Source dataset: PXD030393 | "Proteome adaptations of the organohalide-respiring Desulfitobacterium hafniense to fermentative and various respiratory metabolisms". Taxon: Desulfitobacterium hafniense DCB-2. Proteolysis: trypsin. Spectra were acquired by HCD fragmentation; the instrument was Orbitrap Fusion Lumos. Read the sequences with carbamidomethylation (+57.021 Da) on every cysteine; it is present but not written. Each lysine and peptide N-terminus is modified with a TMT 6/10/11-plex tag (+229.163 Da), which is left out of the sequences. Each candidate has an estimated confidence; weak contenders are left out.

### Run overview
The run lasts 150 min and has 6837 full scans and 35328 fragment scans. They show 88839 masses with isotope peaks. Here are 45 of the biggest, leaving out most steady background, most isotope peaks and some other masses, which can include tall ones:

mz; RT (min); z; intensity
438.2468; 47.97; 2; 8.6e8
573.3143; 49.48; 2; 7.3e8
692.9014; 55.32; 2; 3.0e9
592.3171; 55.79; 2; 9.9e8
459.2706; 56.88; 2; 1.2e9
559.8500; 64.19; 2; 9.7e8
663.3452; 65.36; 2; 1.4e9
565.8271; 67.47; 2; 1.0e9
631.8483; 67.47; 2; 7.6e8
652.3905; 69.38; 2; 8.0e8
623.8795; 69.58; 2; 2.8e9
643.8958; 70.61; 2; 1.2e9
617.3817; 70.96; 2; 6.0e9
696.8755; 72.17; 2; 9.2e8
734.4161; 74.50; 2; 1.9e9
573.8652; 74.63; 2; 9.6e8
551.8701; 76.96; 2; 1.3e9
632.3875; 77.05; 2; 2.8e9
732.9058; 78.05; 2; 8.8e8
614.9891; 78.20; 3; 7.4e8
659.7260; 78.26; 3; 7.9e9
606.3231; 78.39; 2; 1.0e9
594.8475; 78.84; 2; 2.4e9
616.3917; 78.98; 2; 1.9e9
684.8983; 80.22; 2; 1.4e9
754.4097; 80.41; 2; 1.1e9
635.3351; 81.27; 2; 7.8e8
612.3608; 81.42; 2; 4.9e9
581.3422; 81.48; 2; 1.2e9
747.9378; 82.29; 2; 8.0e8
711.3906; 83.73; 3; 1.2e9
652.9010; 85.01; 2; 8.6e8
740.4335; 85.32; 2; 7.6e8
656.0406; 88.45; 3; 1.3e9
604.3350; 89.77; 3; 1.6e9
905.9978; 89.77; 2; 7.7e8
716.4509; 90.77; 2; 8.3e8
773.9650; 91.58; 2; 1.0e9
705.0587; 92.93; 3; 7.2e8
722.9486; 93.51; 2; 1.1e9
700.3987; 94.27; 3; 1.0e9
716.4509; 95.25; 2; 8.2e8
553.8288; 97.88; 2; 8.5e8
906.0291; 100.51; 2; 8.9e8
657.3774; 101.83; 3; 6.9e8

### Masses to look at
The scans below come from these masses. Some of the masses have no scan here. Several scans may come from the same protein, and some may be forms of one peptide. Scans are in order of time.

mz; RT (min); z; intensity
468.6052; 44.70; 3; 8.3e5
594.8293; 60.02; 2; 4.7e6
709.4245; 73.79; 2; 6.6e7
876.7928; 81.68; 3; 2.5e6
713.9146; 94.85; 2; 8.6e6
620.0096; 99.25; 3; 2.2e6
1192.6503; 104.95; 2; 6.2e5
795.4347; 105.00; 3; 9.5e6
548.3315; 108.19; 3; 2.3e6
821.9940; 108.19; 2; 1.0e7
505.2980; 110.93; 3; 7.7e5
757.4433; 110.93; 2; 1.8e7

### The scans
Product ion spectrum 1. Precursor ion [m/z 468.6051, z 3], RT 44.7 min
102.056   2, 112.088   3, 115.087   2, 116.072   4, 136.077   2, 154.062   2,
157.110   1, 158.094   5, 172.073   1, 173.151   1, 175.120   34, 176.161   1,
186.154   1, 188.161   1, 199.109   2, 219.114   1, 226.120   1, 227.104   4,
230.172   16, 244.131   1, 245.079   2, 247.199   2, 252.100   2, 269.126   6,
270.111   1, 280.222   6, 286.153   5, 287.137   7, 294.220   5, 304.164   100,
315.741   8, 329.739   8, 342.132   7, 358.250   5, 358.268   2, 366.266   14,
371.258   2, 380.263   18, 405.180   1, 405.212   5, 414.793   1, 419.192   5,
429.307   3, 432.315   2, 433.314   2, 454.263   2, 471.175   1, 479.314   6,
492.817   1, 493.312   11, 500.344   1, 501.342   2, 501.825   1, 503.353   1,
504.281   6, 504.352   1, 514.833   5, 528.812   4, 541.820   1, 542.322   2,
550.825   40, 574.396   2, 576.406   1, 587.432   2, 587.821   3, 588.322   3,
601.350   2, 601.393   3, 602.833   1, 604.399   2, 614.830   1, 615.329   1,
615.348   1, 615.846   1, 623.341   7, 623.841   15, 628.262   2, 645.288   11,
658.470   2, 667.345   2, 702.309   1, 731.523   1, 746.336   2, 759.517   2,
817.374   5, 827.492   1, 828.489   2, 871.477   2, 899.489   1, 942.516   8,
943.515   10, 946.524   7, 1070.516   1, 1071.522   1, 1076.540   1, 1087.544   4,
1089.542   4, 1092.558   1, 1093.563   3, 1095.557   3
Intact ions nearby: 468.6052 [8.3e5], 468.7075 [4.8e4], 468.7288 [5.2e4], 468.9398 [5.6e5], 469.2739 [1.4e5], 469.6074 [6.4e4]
Fragment annotation:
- y1, 175.120
- y2, 304.164
- y3, 419.192
- y5, 645.288
- y6, 746.336
- y7, 817.374
- b1, 587.432
- b1^2+, 294.220
- b2, 658.470
- b2^2+, 329.739
- b3, 759.517
- b3^2+, 380.263
- b5^2+, 493.312
- b6^2+, 550.825
- b7^2+, 615.348
- y1-H2O, 157.110
- y1-NH3, 158.094
- y2-H2O, 286.153
- y2-NH3, 287.137
- y5-NH3, 628.262
- b3-H2O^2+, 371.258
- b6-H2O^2+, 541.820
- a3, 731.523
- internal TP, 199.109
- internal PE, 227.104
- internal ED, 245.079
- internal PED, 342.132
- internal PEDE, 471.175
- imm(E), 102.056
- imm(R-NH3), 112.088
- tag ion, 230.172
- b6-H2O^2+ isotope, 542.322
- b7^2+ isotope, 615.846
Rank 1: KATPEDER (confidence 99%)
From: PSP1 domain protein (Dhaf_0062, B8FY26)

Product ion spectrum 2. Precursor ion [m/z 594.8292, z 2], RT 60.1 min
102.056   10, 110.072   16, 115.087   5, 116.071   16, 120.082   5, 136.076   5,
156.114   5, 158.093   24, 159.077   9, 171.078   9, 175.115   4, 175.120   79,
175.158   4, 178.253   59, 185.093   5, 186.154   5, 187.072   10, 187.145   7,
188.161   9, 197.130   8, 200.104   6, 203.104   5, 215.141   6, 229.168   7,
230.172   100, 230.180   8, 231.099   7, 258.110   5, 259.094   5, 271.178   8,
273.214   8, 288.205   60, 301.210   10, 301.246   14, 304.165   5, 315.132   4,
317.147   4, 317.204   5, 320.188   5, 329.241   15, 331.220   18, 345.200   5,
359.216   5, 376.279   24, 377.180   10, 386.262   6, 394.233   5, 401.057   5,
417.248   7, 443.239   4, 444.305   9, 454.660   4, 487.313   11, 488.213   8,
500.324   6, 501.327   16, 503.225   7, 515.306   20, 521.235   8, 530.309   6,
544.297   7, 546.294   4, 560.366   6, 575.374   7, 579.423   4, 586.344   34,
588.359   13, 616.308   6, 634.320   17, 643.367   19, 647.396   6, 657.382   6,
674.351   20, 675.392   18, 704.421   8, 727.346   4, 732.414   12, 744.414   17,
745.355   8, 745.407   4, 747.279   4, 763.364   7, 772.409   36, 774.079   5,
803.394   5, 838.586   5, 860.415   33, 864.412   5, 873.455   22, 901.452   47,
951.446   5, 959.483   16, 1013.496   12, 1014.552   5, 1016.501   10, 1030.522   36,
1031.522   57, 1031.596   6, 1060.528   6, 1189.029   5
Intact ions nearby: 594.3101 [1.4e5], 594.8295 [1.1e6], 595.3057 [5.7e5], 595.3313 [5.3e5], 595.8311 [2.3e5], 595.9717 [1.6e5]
Fragment annotation:
- y1, 175.120
- y2, 288.205
- y3, 417.248
- y4, 546.294
- y6, 674.351
- y7, 803.394
- y8, 860.415
- b1, 329.241
- b2, 386.262
- b3, 515.306
- b4, 586.344
- b5, 643.367
- b6, 772.409
- b7, 901.452
- y1-NH3, 158.093
- y2-NH3, 271.178
- a1, 301.246
- a3, 487.313
- a6, 744.414
- a7, 873.455
- internal GQ[Deamidated]A, 258.110
- internal GQ[Deamidated]AG, 315.132
- imm(E), 102.056
- tag ion, 230.172
Rank 1: VGQ[Deamidated]AGEEIR (confidence 99%)
From: Precorrin-2 C20-methyltransferase (Dhaf_1297, B8G235)

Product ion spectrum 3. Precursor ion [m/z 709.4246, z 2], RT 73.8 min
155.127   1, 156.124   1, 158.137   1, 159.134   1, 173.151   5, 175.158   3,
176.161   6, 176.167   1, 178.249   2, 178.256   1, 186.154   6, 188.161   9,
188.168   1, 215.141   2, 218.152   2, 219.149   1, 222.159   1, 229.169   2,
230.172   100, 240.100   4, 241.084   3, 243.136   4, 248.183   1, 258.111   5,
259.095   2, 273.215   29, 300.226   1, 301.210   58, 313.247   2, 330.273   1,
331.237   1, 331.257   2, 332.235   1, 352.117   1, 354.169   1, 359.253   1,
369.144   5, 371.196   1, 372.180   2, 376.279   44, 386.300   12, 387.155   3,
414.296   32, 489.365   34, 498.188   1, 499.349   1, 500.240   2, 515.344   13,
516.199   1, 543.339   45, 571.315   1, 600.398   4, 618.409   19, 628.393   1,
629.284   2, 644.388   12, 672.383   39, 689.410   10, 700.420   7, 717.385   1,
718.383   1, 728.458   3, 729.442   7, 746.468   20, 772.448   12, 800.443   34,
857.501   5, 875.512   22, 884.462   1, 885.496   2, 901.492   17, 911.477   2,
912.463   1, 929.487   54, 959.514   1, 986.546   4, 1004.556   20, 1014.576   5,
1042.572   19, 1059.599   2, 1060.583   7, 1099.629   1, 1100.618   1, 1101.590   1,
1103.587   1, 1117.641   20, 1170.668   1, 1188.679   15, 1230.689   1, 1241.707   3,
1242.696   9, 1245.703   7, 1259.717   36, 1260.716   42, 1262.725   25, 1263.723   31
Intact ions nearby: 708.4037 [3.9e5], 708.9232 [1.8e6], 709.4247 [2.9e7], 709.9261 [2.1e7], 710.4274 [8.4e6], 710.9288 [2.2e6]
Fragment annotation:
- y1, 376.279
- y2, 489.365
- y3, 618.409
- y4, 746.468
- y5, 875.512
- y6, 1004.556
- y7, 1117.641
- b1, 301.210
- b2, 414.296
- b3, 543.339
- b4, 672.383
- b5, 800.443
- b6, 929.487
- b7, 1042.572
- y1-NH3, 359.253
- y3-H2O, 600.398
- y4-H2O, 728.458
- y4-NH3, 729.442
- y5-H2O, 857.501
- y6-H2O, 986.546
- y7-H2O, 1099.629
- y7-NH3, 1100.618
- b6-H2O, 911.477
- b6-NH3, 912.463
- a1, 273.215
- a2, 386.300
- a3, 515.344
- a4, 644.388
- a5, 772.448
- a6, 901.492
- a7, 1014.576
- prec-H2O^2+, 700.420
- internal LE-CO, 215.141
- internal EQ-H2O, 240.100
- internal EE-H2O, 241.084
- internal LE, 243.136
- internal EQ, 258.111
- internal EE, 259.095
- internal LEE-H2O, 354.169
- internal EEQ-H2O, 369.144
- internal QEL, 371.196
- internal LEE, 372.180
- internal EEQ, 387.155
- internal LEEQ, 500.240
- internal EEQE, 516.199
- tag ion, 230.172
Rank 1: ALEEQELK (confidence 99%)
From: PSP1 domain protein (Dhaf_0062, B8FY26)

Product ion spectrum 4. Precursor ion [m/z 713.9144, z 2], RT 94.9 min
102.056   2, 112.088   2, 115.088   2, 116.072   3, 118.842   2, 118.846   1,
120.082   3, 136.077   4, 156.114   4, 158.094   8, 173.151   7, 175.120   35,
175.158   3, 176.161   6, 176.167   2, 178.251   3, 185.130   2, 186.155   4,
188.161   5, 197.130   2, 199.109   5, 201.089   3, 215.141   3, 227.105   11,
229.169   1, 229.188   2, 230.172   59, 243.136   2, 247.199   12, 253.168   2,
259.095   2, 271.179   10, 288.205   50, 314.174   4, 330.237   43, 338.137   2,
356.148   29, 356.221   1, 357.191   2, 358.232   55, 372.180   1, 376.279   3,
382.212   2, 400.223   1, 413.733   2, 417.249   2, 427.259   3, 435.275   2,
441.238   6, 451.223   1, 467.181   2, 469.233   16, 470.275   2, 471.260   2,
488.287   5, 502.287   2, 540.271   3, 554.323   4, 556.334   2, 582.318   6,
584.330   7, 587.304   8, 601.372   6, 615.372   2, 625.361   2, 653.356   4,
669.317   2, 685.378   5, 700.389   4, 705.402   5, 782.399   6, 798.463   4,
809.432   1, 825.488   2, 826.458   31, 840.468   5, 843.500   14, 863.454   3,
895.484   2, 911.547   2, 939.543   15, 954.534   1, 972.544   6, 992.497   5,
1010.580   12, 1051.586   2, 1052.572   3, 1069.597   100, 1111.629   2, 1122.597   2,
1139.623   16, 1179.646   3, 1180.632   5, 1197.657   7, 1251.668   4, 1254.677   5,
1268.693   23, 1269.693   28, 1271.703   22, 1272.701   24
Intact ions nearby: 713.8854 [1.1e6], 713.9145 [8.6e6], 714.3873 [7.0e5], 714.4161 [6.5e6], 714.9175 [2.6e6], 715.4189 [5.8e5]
Fragment annotation:
- y1, 175.120
- y2, 288.205
- y3, 417.249
- y4, 488.287
- y5, 601.372
- y7, 843.500
- y8, 972.544
- y9, 1069.597
- b1, 358.232
- b3, 584.330
- b5, 826.458
- b6, 939.543
- b7, 1010.580
- b8, 1139.623
- y1-NH3, 158.094
- y2-NH3, 271.179
- y3-NH3, 400.223
- y4-H2O, 470.275
- y4-NH3, 471.260
- y7-H2O, 825.488
- y8-H2O, 954.534
- y9-H2O, 1051.586
- y9-NH3, 1052.572
- b5-NH3, 809.432
- b8-NH3, 1122.597
- a1, 330.237
- a3, 556.334
- a5, 798.463
- a6, 911.547
- a8, 1111.629
- prec-NH3^2+, 705.402
- internal LA, 185.130
- internal PE-CO, 199.109
- internal AE, 201.089
- internal EI-CO, 215.141
- internal PE, 227.105
- internal EI, 243.136
- internal EE, 259.095
- internal LAE, 314.174
- internal PEE-H2O, 338.137
- internal PEE, 356.148
- internal EIL, 356.221
- internal EEI, 372.180
- internal EILA, 427.259
- internal PEEI, 469.233
- internal PEEIL, 582.318
- internal PEEILA, 653.356
- imm(E), 102.056
- imm(R-NH3), 112.088
- tag ion, 230.172
Rank 1: QPEEILAEIR (confidence 99%)
From: tRNA-2-methylthio-N(6)-dimethylallyladenosine synthase (miaB, Q24X58)

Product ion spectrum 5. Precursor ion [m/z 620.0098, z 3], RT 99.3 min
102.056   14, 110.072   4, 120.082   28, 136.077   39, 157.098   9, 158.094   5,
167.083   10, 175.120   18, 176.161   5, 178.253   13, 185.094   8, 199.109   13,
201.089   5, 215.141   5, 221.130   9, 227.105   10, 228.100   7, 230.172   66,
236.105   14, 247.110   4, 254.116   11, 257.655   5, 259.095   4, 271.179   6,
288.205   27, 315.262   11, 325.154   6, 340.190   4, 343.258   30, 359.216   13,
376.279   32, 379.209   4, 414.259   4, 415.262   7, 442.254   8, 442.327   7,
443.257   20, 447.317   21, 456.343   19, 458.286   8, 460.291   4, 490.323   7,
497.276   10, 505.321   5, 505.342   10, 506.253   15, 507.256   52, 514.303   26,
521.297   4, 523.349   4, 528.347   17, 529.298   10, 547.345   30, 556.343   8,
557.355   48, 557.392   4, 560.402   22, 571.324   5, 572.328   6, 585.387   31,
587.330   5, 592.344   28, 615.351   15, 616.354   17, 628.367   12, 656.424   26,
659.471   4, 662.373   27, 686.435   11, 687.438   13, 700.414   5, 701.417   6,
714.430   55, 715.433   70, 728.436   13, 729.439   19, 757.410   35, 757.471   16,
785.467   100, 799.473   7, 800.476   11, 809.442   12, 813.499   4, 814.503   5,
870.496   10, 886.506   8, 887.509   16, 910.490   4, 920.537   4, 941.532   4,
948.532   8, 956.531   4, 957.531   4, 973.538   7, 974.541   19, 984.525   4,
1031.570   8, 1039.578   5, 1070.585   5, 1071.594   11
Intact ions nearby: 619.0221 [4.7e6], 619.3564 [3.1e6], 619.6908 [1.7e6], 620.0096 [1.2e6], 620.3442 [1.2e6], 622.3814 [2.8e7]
Fragment annotation:
- y1, 376.279
- y2, 490.323
- y3, 547.345
- y4, 662.373
- y5, 809.442
- y6, 910.490
- b1, 343.258
- b2, 442.327
- b3, 557.355
- b4, 656.424
- b5, 785.467
- b6, 948.532
- b7-H2O, 1031.570
- a1, 315.262
- a5, 757.471
- a6, 920.537
- imm(E), 102.056
- imm(F), 120.082
- imm(Y), 136.077
- tag ion, 230.172
Rank 1: LVDVEYTFDGNK (confidence 99%)
From: PSP1 domain protein (Dhaf_0062, B8FY26)
Likely also present: LLEEAPSSALTPELR (3+), giving y1 175.120, y2 288.205, b2 456.343, y4 514.303, b3 585.387, y5 615.351, b4 714.430, y6 728.436, y7 799.473, y8 886.506, y9 973.538

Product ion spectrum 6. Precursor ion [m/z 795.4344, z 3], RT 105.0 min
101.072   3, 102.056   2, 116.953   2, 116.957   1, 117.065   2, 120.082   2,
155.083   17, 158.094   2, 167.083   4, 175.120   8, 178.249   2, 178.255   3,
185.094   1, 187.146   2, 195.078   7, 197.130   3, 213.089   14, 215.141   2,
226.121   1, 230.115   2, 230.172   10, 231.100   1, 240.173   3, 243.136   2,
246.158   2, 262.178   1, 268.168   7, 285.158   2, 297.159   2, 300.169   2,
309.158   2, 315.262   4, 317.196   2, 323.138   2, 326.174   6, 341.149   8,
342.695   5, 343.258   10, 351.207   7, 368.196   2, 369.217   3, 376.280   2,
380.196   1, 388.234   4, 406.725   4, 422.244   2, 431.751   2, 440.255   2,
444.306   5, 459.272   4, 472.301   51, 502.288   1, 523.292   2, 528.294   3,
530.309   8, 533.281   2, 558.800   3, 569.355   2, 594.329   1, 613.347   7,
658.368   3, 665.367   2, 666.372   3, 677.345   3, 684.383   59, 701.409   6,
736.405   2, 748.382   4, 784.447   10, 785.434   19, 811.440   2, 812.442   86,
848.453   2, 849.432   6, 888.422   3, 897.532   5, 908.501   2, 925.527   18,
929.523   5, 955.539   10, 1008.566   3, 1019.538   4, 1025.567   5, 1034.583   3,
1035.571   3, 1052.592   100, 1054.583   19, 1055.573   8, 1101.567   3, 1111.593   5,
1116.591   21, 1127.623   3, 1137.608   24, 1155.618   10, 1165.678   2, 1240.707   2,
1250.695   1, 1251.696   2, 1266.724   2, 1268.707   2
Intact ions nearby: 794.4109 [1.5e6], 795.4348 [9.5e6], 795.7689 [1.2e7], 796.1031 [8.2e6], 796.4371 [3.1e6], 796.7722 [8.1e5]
Fragment annotation:
- y1, 175.120
- y2, 246.158
- y3, 317.196
- y4, 388.234
- y5, 459.272
- y6, 530.309
- y7, 677.345
- y8, 748.382
- y9, 849.432
- y11, 1019.538
- y12, 1116.591
- y12^2+, 558.800
- b1, 343.258
- b2, 472.301
- b3, 569.355
- b4, 684.383
- b5, 812.442
- b6, 925.527
- b8, 1155.618
- b9, 1268.707
- y1-NH3, 158.094
- y3-NH3, 300.169
- y7-CH4SO, 613.347
- y9-CH4SO, 785.434
- y11-CH4SO, 955.539
- y12-CH4SO, 1052.592
- y13-CH4SO, 1165.678
- y14-CH4SO, 1266.724
- b4-H2O, 666.372
- b6-NH3, 908.501
- b8-H2O, 1137.608
- b9-H2O, 1250.695
- a1, 315.262
- a2, 444.306
- a5, 784.447
- a6, 897.532
- a8, 1127.623
- a9, 1240.707
- internal PG, 155.083
- internal PD-CO, 185.094
- internal TI-CO, 187.146
- internal TI-H2O, 197.130
- internal PD, 213.089
- internal TI, 215.141
- internal ET, 231.100
- internal IE, 243.136
- internal IPG, 268.168
- internal AAAA, 285.158
- internal PDQ, 341.149
- internal TIPG, 369.217
- internal PGITA, 440.255
- imm(Q), 101.072
- imm(E), 102.056
- tag ion, 230.172
- b9-H2O isotope, 1251.696
Rank 1: LEPDQIETIPGITAM[Oxidation]AAAAAR (confidence 99%)
From: Precorrin-2 C20-methyltransferase (Dhaf_1297, B8G235)

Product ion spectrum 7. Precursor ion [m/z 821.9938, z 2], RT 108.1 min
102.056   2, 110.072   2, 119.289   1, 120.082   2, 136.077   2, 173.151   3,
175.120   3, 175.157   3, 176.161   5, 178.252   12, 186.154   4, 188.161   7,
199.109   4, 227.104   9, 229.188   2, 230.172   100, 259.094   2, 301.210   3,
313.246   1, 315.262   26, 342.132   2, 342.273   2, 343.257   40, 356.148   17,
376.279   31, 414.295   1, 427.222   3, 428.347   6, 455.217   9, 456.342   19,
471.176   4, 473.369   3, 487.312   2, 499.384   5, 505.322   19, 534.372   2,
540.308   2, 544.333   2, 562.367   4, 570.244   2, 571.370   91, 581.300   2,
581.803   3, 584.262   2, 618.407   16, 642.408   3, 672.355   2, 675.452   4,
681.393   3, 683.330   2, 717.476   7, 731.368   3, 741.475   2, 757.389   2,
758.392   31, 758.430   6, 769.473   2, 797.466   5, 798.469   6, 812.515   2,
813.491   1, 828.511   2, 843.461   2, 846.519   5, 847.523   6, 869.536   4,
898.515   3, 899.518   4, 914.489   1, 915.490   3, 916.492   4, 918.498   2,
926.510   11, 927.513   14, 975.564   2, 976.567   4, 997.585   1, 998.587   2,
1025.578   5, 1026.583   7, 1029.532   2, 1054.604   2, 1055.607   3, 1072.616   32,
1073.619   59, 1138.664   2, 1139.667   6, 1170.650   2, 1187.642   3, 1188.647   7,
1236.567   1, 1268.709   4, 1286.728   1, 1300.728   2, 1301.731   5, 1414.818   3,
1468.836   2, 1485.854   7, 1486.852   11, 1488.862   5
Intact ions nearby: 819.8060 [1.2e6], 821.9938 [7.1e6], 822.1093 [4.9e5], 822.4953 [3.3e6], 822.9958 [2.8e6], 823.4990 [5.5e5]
Fragment annotation:
- y1, 376.279
- y2, 505.322
- y3, 618.407
- y4, 717.476
- y5, 846.519
- y6, 975.564
- y7, 1072.616
- y8, 1187.642
- y9, 1300.728
- b1, 343.257
- b2, 456.342
- b3, 571.370
- b5, 797.466
- b6, 926.510
- b7, 1025.578
- b8, 1138.664
- y2-H2O, 487.312
- y5-H2O, 828.511
- y7-H2O, 1054.604
- a1, 315.262
- a2, 428.347
- a5, 769.473
- a6, 898.515
- a7, 997.585
- internal PE-CO, 199.109
- internal PE, 227.104
- internal EE, 259.094
- internal DPE, 342.132
- internal PEE, 356.148
- internal LDPE, 455.217
- internal DPEE, 471.176
- imm(E), 102.056
- tag ion, 230.172
Rank 1: LLDPEEVLEK (confidence 99%)
From: Precorrin-2 C20-methyltransferase (Dhaf_1297, B8G235)

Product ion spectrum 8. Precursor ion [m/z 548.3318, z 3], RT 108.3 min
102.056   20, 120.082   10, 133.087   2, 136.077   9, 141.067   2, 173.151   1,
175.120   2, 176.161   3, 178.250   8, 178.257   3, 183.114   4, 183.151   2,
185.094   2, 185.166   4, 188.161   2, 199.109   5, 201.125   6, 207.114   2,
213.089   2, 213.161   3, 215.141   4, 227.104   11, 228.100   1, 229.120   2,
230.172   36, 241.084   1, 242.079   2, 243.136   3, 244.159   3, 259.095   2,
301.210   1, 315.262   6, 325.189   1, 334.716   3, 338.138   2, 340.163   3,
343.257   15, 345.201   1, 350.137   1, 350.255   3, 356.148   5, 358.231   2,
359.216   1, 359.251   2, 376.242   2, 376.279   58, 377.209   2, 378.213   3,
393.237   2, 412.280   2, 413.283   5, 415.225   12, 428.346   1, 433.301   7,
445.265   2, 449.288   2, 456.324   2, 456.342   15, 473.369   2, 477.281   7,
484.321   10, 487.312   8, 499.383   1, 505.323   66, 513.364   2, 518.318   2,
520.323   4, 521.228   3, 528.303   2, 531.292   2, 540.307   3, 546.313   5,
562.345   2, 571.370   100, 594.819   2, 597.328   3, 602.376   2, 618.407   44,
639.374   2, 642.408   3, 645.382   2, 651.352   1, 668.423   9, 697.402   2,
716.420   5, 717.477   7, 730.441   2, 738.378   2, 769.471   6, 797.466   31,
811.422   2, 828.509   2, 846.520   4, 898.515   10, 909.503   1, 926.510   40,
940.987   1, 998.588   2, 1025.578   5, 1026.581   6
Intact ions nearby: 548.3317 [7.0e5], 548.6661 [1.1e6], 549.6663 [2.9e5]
The same neutral mass as scan 7, in a different charge state and at about the same time. The peaks in common include scan 7's b5, b6, b7, y1, y2, y3, y4 and y5.
Fragment annotation:
- y1, 376.279
- y2, 505.323
- y3, 618.407
- y4, 717.477
- y5, 846.520
- b1, 343.257
- b2, 456.342
- b3, 571.370
- b4, 668.423
- b5, 797.466
- b6, 926.510
- b7, 1025.578
- y1-NH3, 359.251
- y2-H2O, 487.312
- y2-H2O^2+, 244.159
- y5-H2O, 828.509
- y7-NH3^2+, 528.303
- a1, 315.262
- a2, 428.346
- a5, 769.471
- a6, 898.515
- internal DP-CO, 185.094
- internal VL-CO, 185.166
- internal PE-CO, 199.109
- internal LD-CO, 201.125
- internal DP, 213.089
- internal VL, 213.161
- internal LE-CO, 215.141
- internal PE, 227.104
- internal LD, 229.120
- internal EE-H2O, 241.084
- internal LE, 243.136
- internal EE, 259.095
- internal PEE-H2O, 338.138
- internal PEE, 356.148
- imm(E), 102.056
- tag ion, 230.172
Rank 1: LLDPEEVLEK (confidence 99%)
From: Precorrin-2 C20-methyltransferase (Dhaf_1297, B8G235)

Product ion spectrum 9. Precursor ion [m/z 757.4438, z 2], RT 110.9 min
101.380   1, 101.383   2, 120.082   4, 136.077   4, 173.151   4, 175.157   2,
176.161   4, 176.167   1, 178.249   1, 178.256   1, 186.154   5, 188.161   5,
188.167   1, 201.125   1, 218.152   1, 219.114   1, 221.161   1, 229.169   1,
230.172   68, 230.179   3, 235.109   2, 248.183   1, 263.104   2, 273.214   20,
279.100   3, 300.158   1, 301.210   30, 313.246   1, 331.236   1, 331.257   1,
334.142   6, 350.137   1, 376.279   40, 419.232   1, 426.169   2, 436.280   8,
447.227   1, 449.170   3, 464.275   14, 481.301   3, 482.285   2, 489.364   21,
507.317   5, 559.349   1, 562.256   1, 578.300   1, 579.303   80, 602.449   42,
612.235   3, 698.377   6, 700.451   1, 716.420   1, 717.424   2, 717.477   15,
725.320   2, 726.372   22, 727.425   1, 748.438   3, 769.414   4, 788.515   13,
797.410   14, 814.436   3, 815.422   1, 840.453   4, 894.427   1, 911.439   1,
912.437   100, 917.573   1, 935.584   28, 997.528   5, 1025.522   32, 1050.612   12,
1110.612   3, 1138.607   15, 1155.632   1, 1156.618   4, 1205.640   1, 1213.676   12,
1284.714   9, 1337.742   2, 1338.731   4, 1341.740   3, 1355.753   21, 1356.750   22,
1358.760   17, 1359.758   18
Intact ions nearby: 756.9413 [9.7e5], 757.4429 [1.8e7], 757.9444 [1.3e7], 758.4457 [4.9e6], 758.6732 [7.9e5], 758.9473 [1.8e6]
Fragment annotation:
- y1, 376.279
- y2, 489.364
- y3, 602.449
- y4, 717.477
- y5, 788.515
- y6, 935.584
- y7, 1050.612
- y8, 1213.676
- b1, 301.210
- b2, 464.275
- b3, 579.303
- b4, 726.372
- b5, 797.410
- b6, 912.437
- b7, 1025.522
- b8, 1138.607
- y4-NH3, 700.451
- y6-H2O, 917.573
- b6-H2O, 894.427
- a1, 273.214
- a2, 436.280
- a4, 698.377
- a5, 769.414
- a7, 997.528
- a8, 1110.612
- prec-H2O^2+, 748.438
- internal FA, 219.114
- internal DF-CO, 235.109
- internal DF, 263.104
- internal YD, 279.100
- internal ADL, 300.158
- internal DFA, 334.142
- internal YDF, 426.169
- internal FADL, 447.227
- internal DFAD, 449.170
- imm(F), 120.082
- imm(Y), 136.077
- tag ion, 230.172
Rank 1: AYDFADLLK (confidence 99%)
From: tRNA-2-methylthio-N(6)-dimethylallyladenosine synthase (miaB, Q24X58)

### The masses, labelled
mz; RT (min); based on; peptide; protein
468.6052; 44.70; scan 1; KATPEDER; PSP1 domain protein (B8FY26)
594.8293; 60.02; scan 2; VGQ[Deamidated]AGEEIR; Precorrin-2 C20-methyltransferase (B8G235)
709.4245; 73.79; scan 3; ALEEQELK; PSP1 domain protein (B8FY26)
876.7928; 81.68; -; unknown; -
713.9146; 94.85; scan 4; QPEEILAEIR; miaB
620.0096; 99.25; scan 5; LVDVEYTFDGNK; PSP1 domain protein (B8FY26)
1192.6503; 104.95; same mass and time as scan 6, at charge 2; LEPDQIETIPGITAM[Oxidation]AAAAAR; Precorrin-2 C20-methyltransferase (B8G235)
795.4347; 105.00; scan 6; LEPDQIETIPGITAM[Oxidation]AAAAAR; Precorrin-2 C20-methyltransferase (B8G235)
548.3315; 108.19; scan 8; LLDPEEVLEK; Precorrin-2 C20-methyltransferase (B8G235)
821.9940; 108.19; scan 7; LLDPEEVLEK; Precorrin-2 C20-methyltransferase (B8G235)
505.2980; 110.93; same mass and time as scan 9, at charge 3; AYDFADLLK; miaB
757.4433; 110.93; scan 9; AYDFADLLK; miaB

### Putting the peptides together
- Scans 1, 3 and 5: 3 peptides of PSP1 domain protein (Dhaf_0062, B8FY26). These scans cover residues 66-73, 102-113 and 243-250 of its 282 residues.
- Scans 2, 6, 7 and 8: 3 peptides of Precorrin-2 C20-methyltransferase (Dhaf_1297, B8G235). These scans cover residues 136-156 and 215-233 of its 247 residues.
- Scans 4 and 9: 2 peptides of tRNA-2-methylthio-N(6)-dimethylallyladenosine synthase (miaB, Q24X58). These scans cover residues 182-191 and 218-226 of its 447 residues.